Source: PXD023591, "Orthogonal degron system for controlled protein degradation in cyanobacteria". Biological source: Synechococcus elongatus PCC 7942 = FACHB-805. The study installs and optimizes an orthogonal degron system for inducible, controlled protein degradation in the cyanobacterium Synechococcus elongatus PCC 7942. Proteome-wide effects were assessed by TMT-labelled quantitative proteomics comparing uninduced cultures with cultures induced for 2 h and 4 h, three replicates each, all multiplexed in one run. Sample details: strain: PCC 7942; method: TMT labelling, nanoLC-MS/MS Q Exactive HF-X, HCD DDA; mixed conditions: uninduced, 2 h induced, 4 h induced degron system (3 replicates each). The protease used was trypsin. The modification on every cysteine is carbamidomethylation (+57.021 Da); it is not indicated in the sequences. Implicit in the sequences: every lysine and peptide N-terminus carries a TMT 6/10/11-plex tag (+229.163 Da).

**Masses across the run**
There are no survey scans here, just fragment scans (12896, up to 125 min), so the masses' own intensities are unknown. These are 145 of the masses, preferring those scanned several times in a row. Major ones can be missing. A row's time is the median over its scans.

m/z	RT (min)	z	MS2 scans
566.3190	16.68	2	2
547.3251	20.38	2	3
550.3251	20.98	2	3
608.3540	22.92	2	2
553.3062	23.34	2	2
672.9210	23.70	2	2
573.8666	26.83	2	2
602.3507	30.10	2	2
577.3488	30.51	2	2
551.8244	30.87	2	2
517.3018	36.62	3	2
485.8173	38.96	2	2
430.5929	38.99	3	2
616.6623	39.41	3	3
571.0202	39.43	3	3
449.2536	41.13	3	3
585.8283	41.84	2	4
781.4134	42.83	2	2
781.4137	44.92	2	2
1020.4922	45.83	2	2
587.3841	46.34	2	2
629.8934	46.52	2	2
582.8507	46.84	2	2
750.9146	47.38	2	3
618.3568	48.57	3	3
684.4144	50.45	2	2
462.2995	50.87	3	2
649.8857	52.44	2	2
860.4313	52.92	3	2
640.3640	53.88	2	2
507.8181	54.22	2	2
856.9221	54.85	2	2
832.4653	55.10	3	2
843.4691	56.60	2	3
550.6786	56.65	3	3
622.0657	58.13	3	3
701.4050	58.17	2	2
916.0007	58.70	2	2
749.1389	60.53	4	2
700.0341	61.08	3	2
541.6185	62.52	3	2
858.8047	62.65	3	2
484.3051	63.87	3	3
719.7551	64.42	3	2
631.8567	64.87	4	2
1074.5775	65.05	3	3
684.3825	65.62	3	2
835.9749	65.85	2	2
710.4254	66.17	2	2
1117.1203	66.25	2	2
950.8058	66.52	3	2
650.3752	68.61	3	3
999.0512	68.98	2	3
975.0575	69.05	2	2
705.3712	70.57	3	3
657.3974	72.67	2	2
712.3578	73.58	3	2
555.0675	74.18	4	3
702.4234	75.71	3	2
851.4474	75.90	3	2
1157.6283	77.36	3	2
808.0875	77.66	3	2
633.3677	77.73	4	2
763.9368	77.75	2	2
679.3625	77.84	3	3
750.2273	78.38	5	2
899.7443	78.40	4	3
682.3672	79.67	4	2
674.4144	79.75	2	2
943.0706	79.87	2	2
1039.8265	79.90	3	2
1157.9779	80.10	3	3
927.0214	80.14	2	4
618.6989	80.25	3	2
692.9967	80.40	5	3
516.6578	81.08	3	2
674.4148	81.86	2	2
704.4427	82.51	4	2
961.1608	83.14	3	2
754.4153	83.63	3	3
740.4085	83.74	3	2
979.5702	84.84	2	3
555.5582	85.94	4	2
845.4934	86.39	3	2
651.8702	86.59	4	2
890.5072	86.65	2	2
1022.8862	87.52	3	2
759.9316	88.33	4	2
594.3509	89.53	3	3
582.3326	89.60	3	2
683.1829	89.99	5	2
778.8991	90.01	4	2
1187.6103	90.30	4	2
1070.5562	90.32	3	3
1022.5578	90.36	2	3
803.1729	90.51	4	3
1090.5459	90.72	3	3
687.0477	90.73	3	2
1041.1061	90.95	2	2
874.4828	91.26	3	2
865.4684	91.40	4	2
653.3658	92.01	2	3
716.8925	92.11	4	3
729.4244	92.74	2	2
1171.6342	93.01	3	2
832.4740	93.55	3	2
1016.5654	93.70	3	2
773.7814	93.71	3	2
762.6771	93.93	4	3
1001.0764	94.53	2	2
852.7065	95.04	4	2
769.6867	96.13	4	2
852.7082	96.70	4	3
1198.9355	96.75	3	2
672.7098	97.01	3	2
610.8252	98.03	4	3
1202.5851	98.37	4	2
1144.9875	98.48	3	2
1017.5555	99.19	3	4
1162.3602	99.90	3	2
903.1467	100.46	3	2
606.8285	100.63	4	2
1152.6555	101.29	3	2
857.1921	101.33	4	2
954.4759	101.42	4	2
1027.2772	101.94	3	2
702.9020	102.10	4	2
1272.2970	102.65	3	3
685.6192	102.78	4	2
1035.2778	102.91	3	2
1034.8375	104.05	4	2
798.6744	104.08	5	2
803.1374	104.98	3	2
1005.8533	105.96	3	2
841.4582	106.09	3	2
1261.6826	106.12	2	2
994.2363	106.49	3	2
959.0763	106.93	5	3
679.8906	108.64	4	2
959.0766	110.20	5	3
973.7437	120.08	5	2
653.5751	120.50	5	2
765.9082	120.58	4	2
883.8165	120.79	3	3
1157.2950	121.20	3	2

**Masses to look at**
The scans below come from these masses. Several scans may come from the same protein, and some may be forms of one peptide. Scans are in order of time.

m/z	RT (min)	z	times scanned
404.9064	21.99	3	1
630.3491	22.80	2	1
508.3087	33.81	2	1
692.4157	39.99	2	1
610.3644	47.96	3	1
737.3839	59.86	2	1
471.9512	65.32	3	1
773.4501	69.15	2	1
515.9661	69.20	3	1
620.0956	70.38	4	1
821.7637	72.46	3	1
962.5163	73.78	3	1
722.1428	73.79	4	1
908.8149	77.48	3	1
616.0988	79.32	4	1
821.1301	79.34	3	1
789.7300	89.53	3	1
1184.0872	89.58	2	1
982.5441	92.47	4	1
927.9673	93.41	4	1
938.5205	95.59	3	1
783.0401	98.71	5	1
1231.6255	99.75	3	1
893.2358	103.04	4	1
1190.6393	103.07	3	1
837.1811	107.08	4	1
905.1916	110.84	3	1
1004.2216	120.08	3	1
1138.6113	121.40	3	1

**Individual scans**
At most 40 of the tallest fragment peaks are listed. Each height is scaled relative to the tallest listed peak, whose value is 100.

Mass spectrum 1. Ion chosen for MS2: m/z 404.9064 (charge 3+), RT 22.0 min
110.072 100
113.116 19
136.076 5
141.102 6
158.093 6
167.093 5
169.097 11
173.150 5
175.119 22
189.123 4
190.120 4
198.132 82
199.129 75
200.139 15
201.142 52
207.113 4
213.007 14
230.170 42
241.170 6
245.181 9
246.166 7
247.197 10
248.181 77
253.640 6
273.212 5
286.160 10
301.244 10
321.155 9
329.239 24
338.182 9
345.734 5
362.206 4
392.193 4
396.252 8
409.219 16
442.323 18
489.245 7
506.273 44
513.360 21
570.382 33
Labelled peaks: [(110.072, "imm. H"), (136.076, "imm. Y"), (141.102, "PA-CO internal"), (158.093, "y(1)-NH3"), (169.097, "PA internal"), (175.119, "y(1)"), (230.170, "tag ion"), (253.640, "y(4)++"), (301.244, "a(1)"), (321.155, "y(2)-NH3"), (329.239, "b(1)"), (338.182, "y(2)"), (392.193, "y(3)-NH3"), (409.219, "y(3)"), (442.323, "b(2)"), (489.245, "y(4)-NH3"), (506.273, "y(4)"), (513.360, "b(3)"), (570.382, "b(4)")]
Top candidate: VLAGHPAYR (99%)

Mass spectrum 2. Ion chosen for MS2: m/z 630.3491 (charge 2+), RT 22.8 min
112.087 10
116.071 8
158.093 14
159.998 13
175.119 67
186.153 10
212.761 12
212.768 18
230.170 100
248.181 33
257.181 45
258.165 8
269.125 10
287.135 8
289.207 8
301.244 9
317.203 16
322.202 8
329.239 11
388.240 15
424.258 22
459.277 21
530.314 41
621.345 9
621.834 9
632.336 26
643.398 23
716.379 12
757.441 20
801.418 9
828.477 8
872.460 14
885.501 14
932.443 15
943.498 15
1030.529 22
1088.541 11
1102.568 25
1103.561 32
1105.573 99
Labelled peaks: [(112.087, "imm. R-NH3"), (158.093, "y(1)-NH3"), (175.119, "y(1)"), (230.170, "tag ion"), (287.135, "y(2)-NH3"), (289.207, "a(1)"), (317.203, "b(1)"), (388.240, "b(2)"), (459.277, "b(3)"), (530.314, "b(4)"), (621.345, "precursor-H2O++"), (621.834, "precursor-NH3++"), (643.398, "b(5)"), (757.441, "b(6)"), (801.418, "y(8)"), (828.477, "b(7)"), (872.460, "y(9)"), (885.501, "b(8)"), (943.498, "y(10)")]
Top candidate: SAAALNAGAER (99%)

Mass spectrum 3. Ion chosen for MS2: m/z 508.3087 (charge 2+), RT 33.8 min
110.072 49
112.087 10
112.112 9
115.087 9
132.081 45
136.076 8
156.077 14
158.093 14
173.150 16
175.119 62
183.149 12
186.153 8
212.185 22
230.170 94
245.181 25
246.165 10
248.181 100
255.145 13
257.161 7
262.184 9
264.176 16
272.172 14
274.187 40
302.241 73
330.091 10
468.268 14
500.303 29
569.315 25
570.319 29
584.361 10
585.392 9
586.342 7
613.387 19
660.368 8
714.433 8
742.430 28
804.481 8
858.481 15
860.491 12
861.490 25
Labelled peaks: [(112.087, "imm. R-NH3"), (158.093, "y(1)-NH3"), (175.119, "y(1)"), (230.170, "tag ion"), (257.161, "y(2)-NH3"), (274.187, "y(2)"), (500.303, "b(3)"), (585.392, "a(4)"), (613.387, "b(4)"), (714.433, "a(5)"), (742.430, "b(5)")]
Top candidate: GVNLEVR (98%)

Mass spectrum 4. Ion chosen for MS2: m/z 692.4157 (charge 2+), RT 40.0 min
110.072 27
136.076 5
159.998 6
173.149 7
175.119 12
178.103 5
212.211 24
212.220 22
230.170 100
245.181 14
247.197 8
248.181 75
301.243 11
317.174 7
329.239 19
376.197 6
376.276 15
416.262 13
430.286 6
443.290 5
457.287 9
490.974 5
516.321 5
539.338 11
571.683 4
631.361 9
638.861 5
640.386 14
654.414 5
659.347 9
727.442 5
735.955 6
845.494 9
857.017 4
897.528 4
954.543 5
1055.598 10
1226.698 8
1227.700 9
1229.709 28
Labelled peaks: [(136.076, "imm. Y"), (230.170, "tag ion"), (301.243, "a(1)"), (329.239, "b(1)"), (376.276, "y(1)"), (430.286, "b(2)"), (539.338, "y(2)"), (631.361, "b(5)"), (640.386, "y(3)"), (845.494, "b(7)"), (897.528, "y(6)"), (954.543, "y(7)"), (1055.598, "y(8)")]
Top candidate: VTGGSITYK (99%)

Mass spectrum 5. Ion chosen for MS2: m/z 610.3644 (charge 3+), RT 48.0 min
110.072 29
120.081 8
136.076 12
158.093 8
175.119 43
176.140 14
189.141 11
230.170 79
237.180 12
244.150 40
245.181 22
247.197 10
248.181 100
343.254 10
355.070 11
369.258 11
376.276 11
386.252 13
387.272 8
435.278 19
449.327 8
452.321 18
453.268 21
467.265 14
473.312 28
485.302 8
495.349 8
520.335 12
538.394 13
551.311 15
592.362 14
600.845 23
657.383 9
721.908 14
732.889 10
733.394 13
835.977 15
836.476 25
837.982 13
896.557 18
Labelled peaks: [(158.093, "y(1)-NH3"), (175.119, "y(1)"), (230.170, "tag ion"), (387.272, "y(3)"), (467.265, "b(4)++"), (551.311, "b(6)++"), (600.845, "b(7)++"), (657.383, "b(8)++"), (721.908, "b(9)++"), (896.557, "y(8)")]
Top candidate: KGCEPAVIEVLR (99%)

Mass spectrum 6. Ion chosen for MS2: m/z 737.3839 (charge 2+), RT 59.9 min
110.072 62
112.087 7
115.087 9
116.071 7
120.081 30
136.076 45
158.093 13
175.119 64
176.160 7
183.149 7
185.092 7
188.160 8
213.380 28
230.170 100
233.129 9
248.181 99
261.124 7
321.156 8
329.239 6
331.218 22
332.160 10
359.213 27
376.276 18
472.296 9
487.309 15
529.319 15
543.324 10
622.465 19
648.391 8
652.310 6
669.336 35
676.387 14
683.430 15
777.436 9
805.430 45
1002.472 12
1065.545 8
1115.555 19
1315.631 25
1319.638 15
Labelled peaks: [(112.087, "imm. R-NH3"), (120.081, "imm. F"), (136.076, "imm. Y"), (158.093, "y(1)-NH3"), (175.119, "y(1)"), (230.170, "tag ion"), (233.129, "PY-CO internal"), (261.124, "PY internal"), (321.156, "y(2)-NH3"), (331.218, "a(1)"), (332.160, "PYA internal"), (359.213, "b(1)"), (472.296, "b(2)"), (529.319, "b(3)"), (648.391, "a(4)"), (652.310, "y(5)-NH3"), (669.336, "y(5)"), (676.387, "b(4)"), (777.436, "a(5)"), (805.430, "b(5)"), (1002.472, "y(8)"), (1065.545, "b(7)"), (1115.555, "y(9)")]
Top candidate: ELGFEPYAYR (99%)

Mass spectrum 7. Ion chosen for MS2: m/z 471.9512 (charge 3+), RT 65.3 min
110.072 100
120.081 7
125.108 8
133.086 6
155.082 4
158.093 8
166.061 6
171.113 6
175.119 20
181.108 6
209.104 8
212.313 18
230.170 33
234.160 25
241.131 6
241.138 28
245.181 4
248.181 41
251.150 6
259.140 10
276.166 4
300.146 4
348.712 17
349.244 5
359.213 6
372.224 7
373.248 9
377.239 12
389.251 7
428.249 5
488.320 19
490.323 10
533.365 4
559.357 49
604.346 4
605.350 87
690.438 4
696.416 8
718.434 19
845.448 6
Labelled peaks: [(110.072, "imm. H"), (120.081, "imm. F"), (158.093, "y(1)-NH3"), (171.113, "AV internal"), (175.119, "y(1)"), (181.108, "HA-CO internal"), (209.104, "HA internal"), (230.170, "tag ion"), (251.150, "IH internal"), (259.140, "y(2)-NH3"), (276.166, "y(2)"), (348.712, "y(6)++"), (349.244, "a(1)"), (372.224, "y(3)-NH3"), (377.239, "b(1)"), (389.251, "y(3)"), (428.249, "b(5)++"), (488.320, "y(4)"), (490.323, "b(2)"), (559.357, "y(5)"), (605.350, "b(3)"), (690.438, "a(4)"), (696.416, "y(6)"), (718.434, "b(4)")]
Top candidate: FIDIHAVLTR (99%)

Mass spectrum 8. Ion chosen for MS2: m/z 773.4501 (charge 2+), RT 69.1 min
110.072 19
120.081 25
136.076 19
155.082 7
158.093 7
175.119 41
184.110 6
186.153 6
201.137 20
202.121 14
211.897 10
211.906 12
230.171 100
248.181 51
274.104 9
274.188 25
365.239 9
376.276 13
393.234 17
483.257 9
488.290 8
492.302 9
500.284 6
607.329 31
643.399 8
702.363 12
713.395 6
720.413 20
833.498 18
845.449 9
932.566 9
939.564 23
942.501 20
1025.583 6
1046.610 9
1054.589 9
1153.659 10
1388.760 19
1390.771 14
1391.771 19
Labelled peaks: [(136.076, "imm. Y"), (158.093, "y(1)-NH3"), (175.119, "y(1)"), (230.171, "tag ion"), (274.188, "y(2)"), (365.239, "a(1)"), (393.234, "b(1)"), (483.257, "y(4)-NH3"), (492.302, "b(2)"), (500.284, "y(4)"), (607.329, "b(3)"), (713.395, "y(6)"), (720.413, "b(4)"), (833.498, "b(5)"), (932.566, "b(6)"), (939.564, "y(8)"), (1046.610, "b(7)"), (1054.589, "y(9)"), (1153.659, "y(10)")]
Top candidate: YVDLIVNPEVR (99%)

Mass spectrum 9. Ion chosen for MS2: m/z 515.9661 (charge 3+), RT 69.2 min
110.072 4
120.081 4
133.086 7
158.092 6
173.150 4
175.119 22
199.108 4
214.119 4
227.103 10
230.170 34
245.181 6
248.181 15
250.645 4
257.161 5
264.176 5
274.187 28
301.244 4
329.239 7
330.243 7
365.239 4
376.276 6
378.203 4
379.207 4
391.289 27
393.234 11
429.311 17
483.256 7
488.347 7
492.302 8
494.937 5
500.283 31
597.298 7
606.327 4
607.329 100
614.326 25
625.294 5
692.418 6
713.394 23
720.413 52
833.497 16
Same neutral mass as scan 8, at another charge and at about the same time. Recurring here: scan 8's b(2), b(3), b(4), b(5), y(1), y(2), y(4) and y(6).
Labelled peaks: [(158.092, "y(1)-NH3"), (175.119, "y(1)"), (199.108, "PE-CO internal"), (214.119, "VN internal"), (227.103, "PE internal"), (230.170, "tag ion"), (250.645, "y(4)++"), (257.161, "y(2)-NH3"), (274.187, "y(2)"), (365.239, "a(1)"), (393.234, "b(1)"), (483.256, "y(4)-NH3"), (492.302, "b(2)"), (500.283, "y(4)"), (597.298, "y(5)-NH3"), (607.329, "b(3)"), (614.326, "y(5)"), (692.418, "a(4)"), (713.394, "y(6)"), (720.413, "b(4)"), (833.497, "b(5)")]
Top candidate: YVDLIVNPEVR (99%)

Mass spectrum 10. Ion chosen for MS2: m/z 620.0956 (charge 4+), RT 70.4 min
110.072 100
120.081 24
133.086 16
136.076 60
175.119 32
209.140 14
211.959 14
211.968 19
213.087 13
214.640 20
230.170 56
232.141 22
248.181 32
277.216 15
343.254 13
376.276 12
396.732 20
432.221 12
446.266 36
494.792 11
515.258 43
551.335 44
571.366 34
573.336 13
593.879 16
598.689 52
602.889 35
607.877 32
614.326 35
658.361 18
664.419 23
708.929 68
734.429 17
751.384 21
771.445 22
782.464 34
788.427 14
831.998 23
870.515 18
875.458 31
Labelled peaks: [(110.072, "imm. H"), (120.081, "imm. F"), (136.076, "imm. Y"), (175.119, "y(1)"), (213.087, "PD internal"), (230.170, "tag ion"), (232.141, "y(2)"), (343.254, "b(1)"), (432.221, "y(4)"), (515.258, "y(5)-CH4SO"), (571.366, "b(3)"), (593.879, "b(6)-H2O++"), (602.889, "b(6)++"), (614.326, "y(6)-CH4SO"), (708.929, "b(8)++"), (734.429, "b(4)"), (751.384, "y(7)-CH4SO"), (782.464, "b(9)++"), (831.998, "b(10)++")]
Top candidate: LLDYIKPDFVHVM[Oxidation]AEGR (99%)

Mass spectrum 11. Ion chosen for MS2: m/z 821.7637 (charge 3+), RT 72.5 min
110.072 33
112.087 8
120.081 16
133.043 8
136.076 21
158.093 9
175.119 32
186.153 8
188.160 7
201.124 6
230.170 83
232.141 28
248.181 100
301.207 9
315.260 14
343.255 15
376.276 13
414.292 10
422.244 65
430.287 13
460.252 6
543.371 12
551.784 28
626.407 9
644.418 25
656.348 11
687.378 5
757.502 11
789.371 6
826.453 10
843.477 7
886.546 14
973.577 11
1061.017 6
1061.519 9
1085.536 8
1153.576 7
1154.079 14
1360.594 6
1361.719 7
Labelled peaks: [(112.087, "imm. R-NH3"), (133.043, "imm. C(cam)"), (158.093, "y(1)-NH3"), (175.119, "y(1)"), (201.124, "SL internal"), (230.170, "tag ion"), (232.141, "y(2)"), (315.260, "a(1)"), (343.255, "b(1)"), (422.244, "y(8)++"), (430.287, "b(2)"), (460.252, "y(4)"), (543.371, "b(3)"), (551.784, "y(11)++"), (626.407, "b(4)-H2O"), (644.418, "b(4)"), (656.348, "y(6)-NH3"), (757.502, "b(5)"), (789.371, "y(15)++"), (826.453, "y(8)-NH3"), (843.477, "y(8)"), (886.546, "b(6)"), (973.577, "b(7)"), (1061.017, "y(20)++"), (1061.519, "y(20)++ iso1"), (1085.536, "y(11)-NH3"), (1360.594, "y(13)-NH3"), (1361.719, "b(10)")]
Top candidate: LSLTIESLCDSGDGLGRVEGR (99%)

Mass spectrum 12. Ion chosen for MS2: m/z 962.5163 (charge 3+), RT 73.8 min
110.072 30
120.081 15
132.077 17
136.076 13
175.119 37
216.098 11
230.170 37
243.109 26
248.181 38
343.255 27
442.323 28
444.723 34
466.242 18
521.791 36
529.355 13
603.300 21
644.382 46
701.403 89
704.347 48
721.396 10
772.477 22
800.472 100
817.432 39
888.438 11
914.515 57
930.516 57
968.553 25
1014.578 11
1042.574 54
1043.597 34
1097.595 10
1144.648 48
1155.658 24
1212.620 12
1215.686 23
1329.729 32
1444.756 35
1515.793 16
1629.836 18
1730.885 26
Labelled peaks: [(110.072, "imm. H"), (136.076, "imm. Y"), (175.119, "y(1)"), (216.098, "TN internal"), (230.170, "tag ion"), (243.109, "NQ internal"), (343.255, "b(1)"), (442.323, "b(2)"), (466.242, "y(3)"), (529.355, "b(3)"), (603.300, "y(4)"), (644.382, "b(4)"), (701.403, "b(5)"), (704.347, "y(5)"), (772.477, "a(6)"), (800.472, "b(6)"), (817.432, "y(6)"), (914.515, "b(7)"), (930.516, "y(7)"), (1014.578, "a(8)"), (1042.574, "b(8)"), (1043.597, "y(8)"), (1144.648, "y(9)"), (1155.658, "b(9)"), (1215.686, "y(10)"), (1329.729, "y(11)"), (1444.756, "y(12)"), (1515.793, "y(13)"), (1629.836, "y(14)"), (1730.885, "y(15)")]
Top candidate: IVSDGVNQLTNADNATILITHYQR (99%)

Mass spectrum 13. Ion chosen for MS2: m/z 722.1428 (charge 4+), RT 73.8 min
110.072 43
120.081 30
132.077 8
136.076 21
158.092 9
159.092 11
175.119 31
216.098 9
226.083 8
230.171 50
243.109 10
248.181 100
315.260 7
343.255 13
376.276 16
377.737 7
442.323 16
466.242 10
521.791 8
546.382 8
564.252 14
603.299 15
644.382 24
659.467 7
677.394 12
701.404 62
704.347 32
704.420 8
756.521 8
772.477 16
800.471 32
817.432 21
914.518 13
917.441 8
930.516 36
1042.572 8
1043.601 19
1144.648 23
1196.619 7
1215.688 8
Same neutral mass as scan 12, at another charge and at about the same time. Recurring here: that scan's y(3), y(4), y(5), y(6), y(7), y(8), y(9) and y(10).
Labelled peaks: [(110.072, "imm. H"), (136.076, "imm. Y"), (158.092, "y(1)-NH3"), (175.119, "y(1)"), (216.098, "TN internal"), (230.171, "tag ion"), (243.109, "NQ internal"), (315.260, "a(1)"), (343.255, "b(1)"), (442.323, "b(2)"), (466.242, "y(3)"), (603.299, "y(4)"), (644.382, "b(4)"), (701.404, "b(5)"), (704.347, "y(5)"), (772.477, "a(6)"), (800.471, "b(6)"), (817.432, "y(6)"), (914.518, "b(7)"), (930.516, "y(7)"), (1042.572, "b(8)"), (1043.601, "y(8)"), (1144.648, "y(9)"), (1215.688, "y(10)")]
Top candidate: IVSDGVNQLTNADNATILITHYQR (99%)

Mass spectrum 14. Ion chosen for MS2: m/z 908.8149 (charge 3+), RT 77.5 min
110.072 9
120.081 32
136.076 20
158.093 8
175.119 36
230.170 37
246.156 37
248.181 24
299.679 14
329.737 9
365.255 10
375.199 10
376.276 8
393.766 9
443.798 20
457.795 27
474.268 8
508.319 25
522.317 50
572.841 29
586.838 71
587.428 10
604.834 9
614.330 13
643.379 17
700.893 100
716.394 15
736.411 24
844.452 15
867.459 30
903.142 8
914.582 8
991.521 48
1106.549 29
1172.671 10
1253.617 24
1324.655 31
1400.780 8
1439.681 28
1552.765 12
Labelled peaks: [(120.081, "imm. F"), (158.093, "y(1)-NH3"), (175.119, "y(1)"), (230.170, "tag ion"), (246.156, "y(2)"), (329.737, "b(2)++"), (365.255, "b(3)++"), (375.199, "y(3)"), (393.766, "b(4)++"), (457.795, "b(5)++"), (474.268, "y(4)"), (522.317, "b(6)++"), (586.838, "b(7)++"), (587.428, "b(1)"), (643.379, "b(8)++"), (700.893, "b(9)++"), (716.394, "y(6)"), (736.411, "b(10)++"), (844.452, "y(7)"), (867.459, "b(12)++"), (903.142, "precursor-NH3+++"), (914.582, "b(5)"), (991.521, "y(8)"), (1106.549, "y(9)"), (1172.671, "b(7)"), (1253.617, "y(10)"), (1324.655, "y(11)"), (1400.780, "b(9)"), (1439.681, "y(12)"), (1552.765, "y(13)")]
Top candidate: KAAGQEELDAFDFQELVEAR (99%)

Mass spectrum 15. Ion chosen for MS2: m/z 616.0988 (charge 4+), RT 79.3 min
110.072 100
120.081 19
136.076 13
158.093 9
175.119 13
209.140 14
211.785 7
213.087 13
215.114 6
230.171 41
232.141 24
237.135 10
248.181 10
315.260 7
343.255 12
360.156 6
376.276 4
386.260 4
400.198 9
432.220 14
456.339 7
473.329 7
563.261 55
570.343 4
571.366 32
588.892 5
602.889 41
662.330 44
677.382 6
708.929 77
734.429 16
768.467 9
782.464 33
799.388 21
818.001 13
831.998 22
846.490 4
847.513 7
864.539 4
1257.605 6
Relative to scan 10, the neutral mass is about 15.99 Da lighter. Recurring here: scan 10's b(4), b(6)++, b(8)++, b(9)++, b(10)++, y(1), y(2) and y(4).
Labelled peaks: [(110.072, "imm. H"), (120.081, "imm. F"), (136.076, "imm. Y"), (158.093, "y(1)-NH3"), (175.119, "y(1)"), (209.140, "VH-CO internal"), (213.087, "PD internal"), (215.114, "y(2)-NH3"), (230.171, "tag ion"), (232.141, "y(2)"), (237.135, "VH internal"), (315.260, "a(1)"), (343.255, "b(1)"), (360.156, "PDF internal"), (400.198, "y(7)++"), (432.220, "y(4)"), (456.339, "b(2)"), (563.261, "y(5)"), (570.343, "KPD internal"), (571.366, "b(3)"), (602.889, "b(6)++"), (662.330, "y(6)"), (708.929, "b(8)++"), (734.429, "b(4)"), (782.464, "b(9)++"), (799.388, "y(7)"), (831.998, "b(10)++"), (847.513, "b(5)"), (1257.605, "y(11)")]
Top candidate: LLDYIKPDFVHVMAEGR (99%)

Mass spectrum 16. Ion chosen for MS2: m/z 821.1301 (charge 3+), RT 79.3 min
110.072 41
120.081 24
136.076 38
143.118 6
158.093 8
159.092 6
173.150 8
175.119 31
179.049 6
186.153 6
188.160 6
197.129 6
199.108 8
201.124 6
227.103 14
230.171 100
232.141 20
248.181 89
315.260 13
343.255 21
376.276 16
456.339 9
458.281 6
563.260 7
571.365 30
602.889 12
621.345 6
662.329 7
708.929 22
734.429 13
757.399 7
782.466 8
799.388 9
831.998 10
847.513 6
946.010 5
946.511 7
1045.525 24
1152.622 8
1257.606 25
Same neutral mass as scan 15, in a different charge state and at about the same time. The peaks in common include that scan's b(9)++, b(10)++, y(1), y(2), y(5), y(6), y(7) and y(11).
Labelled peaks: [(110.072, "imm. H"), (120.081, "imm. F"), (136.076, "imm. Y"), (158.093, "y(1)-NH3"), (175.119, "y(1)"), (230.171, "tag ion"), (232.141, "y(2)"), (315.260, "a(1)"), (343.255, "b(1)"), (456.339, "b(2)"), (563.260, "y(5)"), (571.365, "b(3)"), (602.889, "b(6)++"), (662.329, "y(6)"), (708.929, "b(8)++"), (734.429, "b(4)"), (782.466, "b(9)++"), (799.388, "y(7)"), (831.998, "b(10)++"), (847.513, "b(5)"), (946.010, "y(14)++"), (946.511, "y(14)++ iso1"), (1045.525, "y(9)"), (1257.606, "y(11)")]
Top candidate: LLDYIKPDFVHVMAEGR (99%)

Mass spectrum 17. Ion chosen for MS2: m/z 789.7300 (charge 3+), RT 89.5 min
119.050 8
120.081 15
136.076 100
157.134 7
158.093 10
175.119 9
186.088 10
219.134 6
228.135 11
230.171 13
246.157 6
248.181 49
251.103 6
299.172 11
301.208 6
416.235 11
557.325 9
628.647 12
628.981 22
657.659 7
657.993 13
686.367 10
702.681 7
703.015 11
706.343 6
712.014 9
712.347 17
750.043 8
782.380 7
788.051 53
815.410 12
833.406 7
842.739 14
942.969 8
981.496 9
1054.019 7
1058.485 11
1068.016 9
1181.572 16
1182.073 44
Against scan 14, this peptide measures about 357.25 Da lighter. Recurring here: scan 14's y(1) and y(2). Moved by the same mass: scan 14's b(5) to 557.325 (b(4) here), b(7) to 815.410 (b(6) here).
Labelled peaks: [(120.081, "imm. F"), (158.093, "y(1)-NH3"), (175.119, "y(1)"), (230.171, "tag ion"), (246.157, "y(2)"), (301.208, "b(1)"), (557.325, "b(4)"), (686.367, "b(5)"), (815.410, "b(6)")]
Top candidate: AAGQEELDAFDFQELVEAR (90%)

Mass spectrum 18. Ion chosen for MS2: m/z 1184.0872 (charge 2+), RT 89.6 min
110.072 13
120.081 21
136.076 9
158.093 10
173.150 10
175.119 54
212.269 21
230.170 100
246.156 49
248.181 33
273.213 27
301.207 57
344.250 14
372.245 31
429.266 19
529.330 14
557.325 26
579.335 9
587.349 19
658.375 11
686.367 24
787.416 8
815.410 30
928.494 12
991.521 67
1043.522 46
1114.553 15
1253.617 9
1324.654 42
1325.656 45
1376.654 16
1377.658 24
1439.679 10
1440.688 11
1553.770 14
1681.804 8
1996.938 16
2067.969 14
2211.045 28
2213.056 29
Same neutral mass as scan 17, at another charge and at about the same time. The peaks in common include scan 17's b(1), b(4), b(5), b(6), y(1) and y(2).
Labelled peaks: [(120.081, "imm. F"), (158.093, "y(1)-NH3"), (175.119, "y(1)"), (230.170, "tag ion"), (246.156, "y(2)"), (273.213, "a(1)"), (301.207, "b(1)"), (344.250, "a(2)"), (372.245, "b(2)"), (429.266, "b(3)"), (529.330, "a(4)"), (557.325, "b(4)"), (587.349, "y(5)"), (658.375, "a(5)"), (686.367, "b(5)"), (787.416, "a(6)"), (815.410, "b(6)"), (928.494, "b(7)"), (991.521, "y(8)"), (1043.522, "b(8)"), (1114.553, "b(9)"), (1253.617, "y(10)"), (1324.654, "y(11)"), (1325.656, "y(11) iso1"), (1376.654, "b(11)"), (1377.658, "b(11) iso1"), (1439.679, "y(12)"), (1440.688, "y(12) iso1"), (1681.804, "y(14)")]
Top candidate: AAGQEELDAFDFQELVEAR (99%)

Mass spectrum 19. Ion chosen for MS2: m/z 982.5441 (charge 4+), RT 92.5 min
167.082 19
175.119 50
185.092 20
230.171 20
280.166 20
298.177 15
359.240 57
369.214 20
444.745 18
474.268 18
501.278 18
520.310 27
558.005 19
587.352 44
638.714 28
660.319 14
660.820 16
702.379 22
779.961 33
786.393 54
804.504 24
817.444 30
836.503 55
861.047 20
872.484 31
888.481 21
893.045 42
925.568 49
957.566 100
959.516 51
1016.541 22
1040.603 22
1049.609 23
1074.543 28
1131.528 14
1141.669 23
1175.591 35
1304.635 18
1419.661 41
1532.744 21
Labelled peaks: [(167.082, "PS-H2O internal"), (175.119, "y(1)"), (185.092, "PS internal"), (230.171, "tag ion"), (280.166, "PSL-H2O internal"), (298.177, "PSL internal"), (359.240, "y(3)"), (369.214, "PSLA internal"), (474.268, "y(4)"), (520.310, "b(9)+++"), (558.005, "b(10)+++"), (587.352, "y(5)"), (638.714, "b(12)+++"), (702.379, "y(6)"), (779.961, "b(9)++"), (836.503, "b(10)++"), (872.484, "y(8)"), (893.045, "b(11)++"), (957.566, "b(12)++"), (959.516, "y(9)"), (1040.603, "b(14)-H2O++"), (1049.609, "b(14)++"), (1074.543, "y(10)"), (1141.669, "b(16)++"), (1175.591, "y(11)"), (1304.635, "y(12)"), (1419.661, "y(13)"), (1532.744, "y(14)")]
Top candidate: KRNEILQM[Oxidation]ALLEPSLAILDETDSGLDIDALR (99%)

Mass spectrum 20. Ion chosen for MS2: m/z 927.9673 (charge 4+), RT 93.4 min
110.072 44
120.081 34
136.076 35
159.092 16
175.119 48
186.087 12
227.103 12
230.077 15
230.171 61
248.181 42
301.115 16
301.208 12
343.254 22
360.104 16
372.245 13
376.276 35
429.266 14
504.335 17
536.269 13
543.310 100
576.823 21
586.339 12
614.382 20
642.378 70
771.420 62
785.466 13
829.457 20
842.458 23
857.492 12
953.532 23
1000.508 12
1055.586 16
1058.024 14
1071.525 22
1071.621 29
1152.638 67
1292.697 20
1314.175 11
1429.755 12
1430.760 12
Labelled peaks: [(110.072, "imm. H"), (120.081, "imm. F"), (175.119, "y(1)"), (186.087, "AN internal"), (230.077, "ND internal"), (230.171, "tag ion"), (301.115, "AND internal"), (301.208, "b(1)"), (360.104, "DED internal"), (372.245, "b(2)"), (429.266, "b(3)"), (543.310, "b(4)"), (576.823, "y(12)++"), (614.382, "a(5)"), (642.378, "b(5)"), (771.420, "b(6)"), (842.458, "b(7)"), (857.492, "y(9)"), (1055.586, "y(11)"), (1071.525, "b(9)"), (1152.638, "y(12)"), (1292.697, "y(14)-CH4SO"), (1429.755, "y(15)-CH4SO"), (1430.760, "y(15)-CH4SO iso1")]
Top candidate: AAGNVEANDVDEDFLLALEHGM[Oxidation]PPTGGLGIGIDR (90%)

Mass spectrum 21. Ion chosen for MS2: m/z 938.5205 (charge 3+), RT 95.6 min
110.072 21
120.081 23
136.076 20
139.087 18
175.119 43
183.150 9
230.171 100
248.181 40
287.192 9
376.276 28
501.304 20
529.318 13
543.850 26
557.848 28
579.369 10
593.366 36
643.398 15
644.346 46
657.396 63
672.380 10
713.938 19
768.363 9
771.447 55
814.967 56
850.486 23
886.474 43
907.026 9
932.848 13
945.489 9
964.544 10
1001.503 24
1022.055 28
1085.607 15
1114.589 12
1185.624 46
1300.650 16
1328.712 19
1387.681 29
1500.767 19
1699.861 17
Labelled peaks: [(175.119, "y(1)"), (230.171, "tag ion"), (287.192, "b(1)"), (501.304, "b(5)++"), (529.318, "b(3)"), (557.848, "b(6)++"), (593.366, "b(7)++"), (644.346, "b(4)"), (657.396, "b(8)++"), (672.380, "y(5)"), (713.938, "b(9)++"), (771.447, "y(6)"), (814.967, "b(11)++"), (850.486, "b(12)++"), (886.474, "y(7)"), (907.026, "b(13)++"), (932.848, "precursor-NH3+++"), (964.544, "b(14)++"), (1001.503, "y(8)"), (1022.055, "b(15)++"), (1085.607, "y(17)++"), (1114.589, "y(9)"), (1185.624, "y(10)"), (1300.650, "y(11)"), (1387.681, "y(12)"), (1500.767, "y(13)"), (1699.861, "y(15)")]
Top candidate: GLEDKIAQLSDAIDDVQQQLR (99%)

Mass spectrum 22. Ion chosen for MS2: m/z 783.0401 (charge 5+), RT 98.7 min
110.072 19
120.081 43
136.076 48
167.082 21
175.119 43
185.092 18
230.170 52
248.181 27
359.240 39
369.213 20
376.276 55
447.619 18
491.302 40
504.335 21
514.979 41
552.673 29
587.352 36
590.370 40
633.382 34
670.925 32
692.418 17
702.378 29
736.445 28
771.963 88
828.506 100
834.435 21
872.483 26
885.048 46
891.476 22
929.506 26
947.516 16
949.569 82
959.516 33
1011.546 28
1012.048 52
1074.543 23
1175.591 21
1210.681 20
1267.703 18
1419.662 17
Relative to scan 19, this peptide measures about 15.98 Da lighter. Shared peaks include that scan's y(3), y(5), y(6), y(8), y(9), y(10), y(11) and y(13). Shifted by that mass, divided by the ion's charge: scan 19's b(9)++ to 771.963, b(9)+++ to 514.979, b(10)++ to 828.506, b(10)+++ to 552.673, b(11)++ to 885.048.
Labelled peaks: [(167.082, "PS-H2O internal"), (175.119, "y(1)"), (185.092, "PS internal"), (230.170, "tag ion"), (359.240, "y(3)"), (369.213, "PSLA internal"), (447.619, "b(7)+++"), (491.302, "b(8)+++"), (514.979, "b(9)+++"), (552.673, "b(10)+++"), (587.352, "y(5)"), (590.370, "b(11)+++"), (633.382, "b(12)+++"), (670.925, "b(7)++"), (702.378, "y(6)"), (736.445, "b(8)++"), (771.963, "b(9)++"), (828.506, "b(10)++"), (872.483, "y(8)"), (885.048, "b(11)++"), (949.569, "b(12)++"), (959.516, "y(9)"), (1074.543, "y(10)"), (1175.591, "y(11)"), (1419.662, "y(13)")]
Top candidate: KRNEILQMALLEPSLAILDETDSGLDIDALR (99%)
Likely also present: SVYISATMGPAIEVDINALR (3+, m/z 783.76): b(4) 692.418, y(8) 929.506, y(11) 1210.681, y(12) 1267.703

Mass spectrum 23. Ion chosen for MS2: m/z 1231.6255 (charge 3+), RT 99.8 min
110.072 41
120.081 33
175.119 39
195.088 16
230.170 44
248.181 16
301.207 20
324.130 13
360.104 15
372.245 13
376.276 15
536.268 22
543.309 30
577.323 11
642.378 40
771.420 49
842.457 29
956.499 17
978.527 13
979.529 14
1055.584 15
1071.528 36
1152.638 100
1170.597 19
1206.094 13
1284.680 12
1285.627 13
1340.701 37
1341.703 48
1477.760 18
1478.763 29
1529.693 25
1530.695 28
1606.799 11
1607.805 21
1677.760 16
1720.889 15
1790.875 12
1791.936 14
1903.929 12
Compared with scan 20, this peptide measures about 15.99 Da lighter. The peaks in common include that scan's b(4), b(5), b(6), b(7), b(9), y(1), y(11) and y(12).
Labelled peaks: [(110.072, "imm. H"), (120.081, "imm. F"), (175.119, "y(1)"), (195.088, "HG internal"), (230.170, "tag ion"), (301.207, "b(1)"), (324.130, "EHG internal"), (360.104, "DED internal"), (372.245, "b(2)"), (543.309, "b(4)"), (642.378, "b(5)"), (771.420, "b(6)"), (842.457, "b(7)"), (956.499, "b(8)"), (1055.584, "y(11)"), (1071.528, "b(9)"), (1152.638, "y(12)"), (1170.597, "b(10)"), (1285.627, "b(11)"), (1340.701, "y(14)"), (1341.703, "y(14) iso1"), (1477.760, "y(15)"), (1478.763, "y(15) iso1"), (1529.693, "b(13)"), (1530.695, "b(13) iso1"), (1606.799, "y(16)"), (1607.805, "y(16) iso1")]
Top candidate: AAGNVEANDVDEDFLLALEHGMPPTGGLGIGIDR (99%)

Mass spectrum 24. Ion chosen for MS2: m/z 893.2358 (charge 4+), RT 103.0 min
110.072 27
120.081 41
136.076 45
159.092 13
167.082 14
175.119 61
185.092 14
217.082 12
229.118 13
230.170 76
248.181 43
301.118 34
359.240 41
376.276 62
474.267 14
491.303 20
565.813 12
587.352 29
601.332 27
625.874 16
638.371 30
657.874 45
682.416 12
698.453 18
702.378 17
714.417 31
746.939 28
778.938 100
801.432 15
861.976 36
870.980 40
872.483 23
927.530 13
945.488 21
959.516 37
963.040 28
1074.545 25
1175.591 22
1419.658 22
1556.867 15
Against scan 19, this peptide measures about 357.23 Da lighter. Shared peaks include scan 19's y(4), y(5), y(6), y(8), y(9), y(10), y(11) and y(13). Moved by the same mass, divided by the ion's charge: scan 19's b(9)++ to 601.332 (b(8)++ here), b(10)++ to 657.874 (b(9)++ here), b(11)++ to 714.417 (b(10)++ here), b(12)++ to 778.938 (b(11)++ here), b(14)++ to 870.980 (b(13)++ here).
Labelled peaks: [(167.082, "PS-H2O internal"), (175.119, "y(1)"), (185.092, "PS internal"), (217.082, "TD internal"), (229.118, "LD internal"), (230.170, "tag ion"), (359.240, "y(3)"), (474.267, "y(4)"), (565.813, "b(7)++"), (587.352, "y(5)"), (601.332, "b(8)++"), (657.874, "b(9)++"), (702.378, "y(6)"), (714.417, "b(10)++"), (778.938, "b(11)++"), (861.976, "b(13)-H2O++"), (870.980, "b(13)++"), (872.483, "y(8)"), (927.530, "b(14)++"), (959.516, "y(9)"), (963.040, "b(15)++"), (1074.545, "y(10)"), (1175.591, "y(11)"), (1419.658, "y(13)"), (1556.867, "b(11)")]
Top candidate: RNEILQM[Oxidation]ALLEPSLAILDETDSGLDIDALR (99%)

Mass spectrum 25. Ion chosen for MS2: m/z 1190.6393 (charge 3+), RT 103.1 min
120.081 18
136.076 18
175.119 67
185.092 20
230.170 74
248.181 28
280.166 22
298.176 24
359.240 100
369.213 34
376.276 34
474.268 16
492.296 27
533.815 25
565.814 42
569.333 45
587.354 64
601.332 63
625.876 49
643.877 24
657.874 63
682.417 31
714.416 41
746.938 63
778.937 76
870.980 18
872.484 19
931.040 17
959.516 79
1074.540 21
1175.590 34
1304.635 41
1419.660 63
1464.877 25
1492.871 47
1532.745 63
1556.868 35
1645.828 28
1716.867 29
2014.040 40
The same neutral mass as scan 24, at another charge and at about the same time. Recurring here: scan 24's y(3), y(4), y(5), y(8), y(9), y(10), y(11) and y(13).
Labelled peaks: [(175.119, "y(1)"), (185.092, "PS internal"), (230.170, "tag ion"), (280.166, "PSL-H2O internal"), (298.176, "PSL internal"), (359.240, "y(3)"), (369.213, "PSLA internal"), (474.268, "y(4)"), (492.296, "b(6)++"), (565.814, "b(7)++"), (587.354, "y(5)"), (601.332, "b(8)++"), (657.874, "b(9)++"), (714.416, "b(10)++"), (778.937, "b(11)++"), (870.980, "b(13)++"), (872.484, "y(8)"), (959.516, "y(9)"), (1074.540, "y(10)"), (1175.590, "y(11)"), (1304.635, "y(12)"), (1419.660, "y(13)"), (1492.871, "b(11)-CH4SO"), (1532.745, "y(14)"), (1556.868, "b(11)"), (1645.828, "y(15)"), (1716.867, "y(16)"), (2014.040, "y(19)")]
Top candidate: RNEILQM[Oxidation]ALLEPSLAILDETDSGLDIDALR (99%)

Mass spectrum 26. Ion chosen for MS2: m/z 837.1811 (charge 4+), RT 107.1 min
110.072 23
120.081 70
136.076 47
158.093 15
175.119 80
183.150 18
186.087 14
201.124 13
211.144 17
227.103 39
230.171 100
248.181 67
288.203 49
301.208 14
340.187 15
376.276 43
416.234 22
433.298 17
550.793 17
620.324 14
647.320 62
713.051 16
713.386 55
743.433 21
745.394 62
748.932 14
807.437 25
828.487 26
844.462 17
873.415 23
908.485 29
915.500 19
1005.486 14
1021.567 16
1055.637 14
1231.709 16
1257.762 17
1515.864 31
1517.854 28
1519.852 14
Labelled peaks: [(120.081, "imm. F"), (158.093, "y(1)-NH3"), (175.119, "y(1)"), (230.171, "tag ion"), (288.203, "y(2)"), (340.187, "PEI internal"), (647.320, "b(4)"), (807.437, "y(7)"), (873.415, "b(6)"), (908.485, "y(8)"), (1021.567, "y(9)"), (1231.709, "y(11)")]
Top candidate: SSQDPECLENPEIISADPLLTGFSLDLR (90%)

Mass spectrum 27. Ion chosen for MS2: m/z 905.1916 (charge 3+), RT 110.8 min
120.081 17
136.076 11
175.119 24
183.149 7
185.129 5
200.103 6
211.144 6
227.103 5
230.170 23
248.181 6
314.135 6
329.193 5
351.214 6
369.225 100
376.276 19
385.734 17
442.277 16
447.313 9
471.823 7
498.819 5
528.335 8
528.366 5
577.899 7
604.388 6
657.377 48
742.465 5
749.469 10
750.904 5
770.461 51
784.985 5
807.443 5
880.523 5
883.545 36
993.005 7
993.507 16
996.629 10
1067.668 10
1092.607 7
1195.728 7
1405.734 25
Labelled peaks: [(175.119, "y(1)"), (183.149, "IP-CO internal"), (185.129, "LA internal"), (200.103, "AQ internal"), (211.144, "IP internal"), (227.103, "PE internal"), (230.170, "tag ion"), (314.135, "PES internal"), (351.214, "y(3)-H2O"), (369.225, "y(3)"), (528.335, "b(4)"), (657.377, "b(5)"), (742.465, "a(6)"), (750.904, "y(14)-H2O++"), (770.461, "b(6)"), (880.523, "y(8)"), (883.545, "b(7)"), (996.629, "b(8)"), (1067.668, "b(9)"), (1092.607, "y(10)"), (1195.728, "b(10)"), (1405.734, "y(13)")]
Top candidate: AGAVEILLAQIPESPDAVLLDPPR (90%)

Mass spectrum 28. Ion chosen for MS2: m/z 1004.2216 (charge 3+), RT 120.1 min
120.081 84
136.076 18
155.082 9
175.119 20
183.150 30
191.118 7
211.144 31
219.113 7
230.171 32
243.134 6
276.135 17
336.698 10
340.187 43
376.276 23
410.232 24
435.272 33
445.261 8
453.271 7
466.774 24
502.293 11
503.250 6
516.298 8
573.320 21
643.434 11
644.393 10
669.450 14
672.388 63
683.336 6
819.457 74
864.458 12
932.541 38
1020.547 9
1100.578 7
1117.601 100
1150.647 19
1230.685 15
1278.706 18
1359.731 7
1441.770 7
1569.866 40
Labelled peaks: [(120.081, "imm. F"), (136.076, "imm. Y"), (155.082, "PG internal"), (175.119, "y(1)"), (183.150, "PL-CO internal"), (191.118, "AF-CO internal"), (211.144, "PL internal"), (219.113, "AF internal"), (230.171, "tag ion"), (243.134, "LE internal"), (276.135, "FQ internal"), (340.187, "PLE internal"), (435.272, "y(3)"), (445.261, "b(2)"), (453.271, "PLEI internal"), (503.250, "YPLE internal"), (516.298, "b(3)"), (573.320, "b(4)"), (644.393, "a(5)"), (672.388, "b(5)"), (819.457, "b(6)"), (864.458, "y(7)"), (932.541, "b(7)"), (1020.547, "y(9)"), (1100.578, "y(10)-NH3"), (1117.601, "y(10)"), (1150.647, "b(9)"), (1230.685, "y(11)"), (1278.706, "b(10)"), (1359.731, "y(12)"), (1441.770, "b(11)"), (1569.866, "y(14)")]
Top candidate: SQAGVFLAFQYPLEIPGVSNLDFLR (90%)

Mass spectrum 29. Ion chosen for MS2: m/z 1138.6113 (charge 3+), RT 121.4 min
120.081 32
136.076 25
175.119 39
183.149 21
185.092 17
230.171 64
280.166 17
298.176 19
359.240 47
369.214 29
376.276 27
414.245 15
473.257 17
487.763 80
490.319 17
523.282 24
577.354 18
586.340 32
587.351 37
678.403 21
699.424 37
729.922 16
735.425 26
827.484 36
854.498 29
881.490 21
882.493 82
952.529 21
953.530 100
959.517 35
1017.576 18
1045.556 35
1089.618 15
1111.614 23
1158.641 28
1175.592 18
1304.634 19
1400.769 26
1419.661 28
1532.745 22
Against scan 25, the neutral mass is about 156.08 Da lighter. The peaks in common include that scan's y(1), y(3), y(5), y(9), y(11), y(12), y(13) and y(14). Moved by the same mass: that scan's b(11) to 1400.769 (b(10) here).
Labelled peaks: [(175.119, "y(1)"), (230.171, "tag ion"), (280.166, "PSL-H2O internal"), (298.176, "PSL internal"), (359.240, "y(3)"), (369.214, "PSLA internal"), (473.257, "b(2)"), (586.340, "b(3)"), (587.351, "y(5)"), (699.424, "b(4)"), (827.484, "b(5)"), (959.517, "y(9)"), (1045.556, "b(7)"), (1158.641, "b(8)"), (1175.592, "y(11)"), (1304.634, "y(12)"), (1400.769, "b(10)"), (1419.661, "y(13)"), (1532.745, "y(14)")]
Top candidate: NEILQM[Oxidation]ALLEPSLAILDETDSGLDIDALR (99%)

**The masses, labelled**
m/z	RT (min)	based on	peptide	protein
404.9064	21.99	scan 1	VLAGHPAYR	Iron-regulated ABC transporter ATPase subunit SufC (Q31MF3)
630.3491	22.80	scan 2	SAAALNAGAER	Gas vesicle protein (Q31NT6)
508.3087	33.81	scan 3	GVNLEVR	Iron-regulated ABC transporter ATPase subunit SufC (Q31MF3)
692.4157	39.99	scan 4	VTGGSITYK	Iron-regulated ABC transporter ATPase subunit SufC (Q31MF3)
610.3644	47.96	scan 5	KGCEPAVIEVLR	23S rRNA (Uracil-5-)-methyltransferase RumA (Q31RP6)
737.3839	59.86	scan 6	ELGFEPYAYR	lysS
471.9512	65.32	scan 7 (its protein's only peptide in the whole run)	FIDIHAVLTR	YprB ribonuclease H-like domain-containing protein (Q31LI8) (rests on one peptide)
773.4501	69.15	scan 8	YVDLIVNPEVR	lysS
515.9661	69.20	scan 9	YVDLIVNPEVR	lysS
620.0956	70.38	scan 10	LLDYIKPDFVHVM[Oxidation]AEGR	Iron-regulated ABC transporter ATPase subunit SufC (Q31MF3)
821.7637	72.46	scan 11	LSLTIESLCDSGDGLGRVEGR	23S rRNA (Uracil-5-)-methyltransferase RumA (Q31RP6)
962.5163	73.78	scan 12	IVSDGVNQLTNADNATILITHYQR	Iron-regulated ABC transporter ATPase subunit SufC (Q31MF3)
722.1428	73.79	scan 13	IVSDGVNQLTNADNATILITHYQR	Iron-regulated ABC transporter ATPase subunit SufC (Q31MF3)
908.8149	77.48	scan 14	KAAGQEELDAFDFQELVEAR	Iron-regulated ABC transporter ATPase subunit SufC (Q31MF3)
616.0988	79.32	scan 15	LLDYIKPDFVHVMAEGR	Iron-regulated ABC transporter ATPase subunit SufC (Q31MF3)
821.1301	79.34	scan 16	LLDYIKPDFVHVMAEGR	Iron-regulated ABC transporter ATPase subunit SufC (Q31MF3)
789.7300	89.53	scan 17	AAGQEELDAFDFQELVEAR	Iron-regulated ABC transporter ATPase subunit SufC (Q31MF3)
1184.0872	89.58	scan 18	AAGQEELDAFDFQELVEAR	Iron-regulated ABC transporter ATPase subunit SufC (Q31MF3)
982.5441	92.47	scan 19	KRNEILQM[Oxidation]ALLEPSLAILDETDSGLDIDALR	Iron-regulated ABC transporter ATPase subunit SufC (Q31MF3)
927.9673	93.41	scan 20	AAGNVEANDVDEDFLLALEHGM[Oxidation]PPTGGLGIGIDR	lysS
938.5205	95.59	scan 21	GLEDKIAQLSDAIDDVQQQLR	Gas vesicle protein (Q31NT6)
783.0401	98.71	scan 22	KRNEILQMALLEPSLAILDETDSGLDIDALR	Iron-regulated ABC transporter ATPase subunit SufC (Q31MF3)
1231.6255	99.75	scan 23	AAGNVEANDVDEDFLLALEHGMPPTGGLGIGIDR	lysS
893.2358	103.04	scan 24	RNEILQM[Oxidation]ALLEPSLAILDETDSGLDIDALR	Iron-regulated ABC transporter ATPase subunit SufC (Q31MF3)
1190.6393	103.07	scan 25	RNEILQM[Oxidation]ALLEPSLAILDETDSGLDIDALR	Iron-regulated ABC transporter ATPase subunit SufC (Q31MF3)
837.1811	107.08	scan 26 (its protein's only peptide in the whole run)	SSQDPECLENPEIISADPLLTGFSLDLR	Putative restriction endonuclease domain-containing protein (Q31S35) (rests on one peptide)
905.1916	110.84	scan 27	AGAVEILLAQIPESPDAVLLDPPR	23S rRNA (Uracil-5-)-methyltransferase RumA (Q31RP6)
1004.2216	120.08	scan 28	SQAGVFLAFQYPLEIPGVSNLDFLR	Iron-regulated ABC transporter ATPase subunit SufC (Q31MF3)
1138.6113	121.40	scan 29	NEILQM[Oxidation]ALLEPSLAILDETDSGLDIDALR	Iron-regulated ABC transporter ATPase subunit SufC (Q31MF3)

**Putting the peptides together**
- Scans 1, 3, 4, 10, 12, 13, 14, 15, 16, 17, 18, 19, 22, 24, 25, 28 and 29: 11 peptides of Iron-regulated ABC transporter ATPase subunit SufC (Synpcc7942_1736, Q31MF3). These scans cover residues 27-33, 54-71, 84-108, 116-135 and 160-231 of its 261 residues.
- Scans 2 and 21: 2 peptides of Gas vesicle protein (Synpcc7942_1253, Q31NT6). These scans cover residues 33-43 and 61-81 of its 93 residues.
- Scans 5, 11 and 27: 3 peptides of 23S rRNA (Uracil-5-)-methyltransferase RumA (Synpcc7942_0241, Q31RP6). These scans cover residues 15-35 and 363-398 of its 455 residues.
- Scans 6, 8, 9, 20 and 23: 3 peptides of Lysine--tRNA ligase (lysS, Q31KH4). These scans cover residues 17-26, 163-173 and 440-473 of its 504 residues.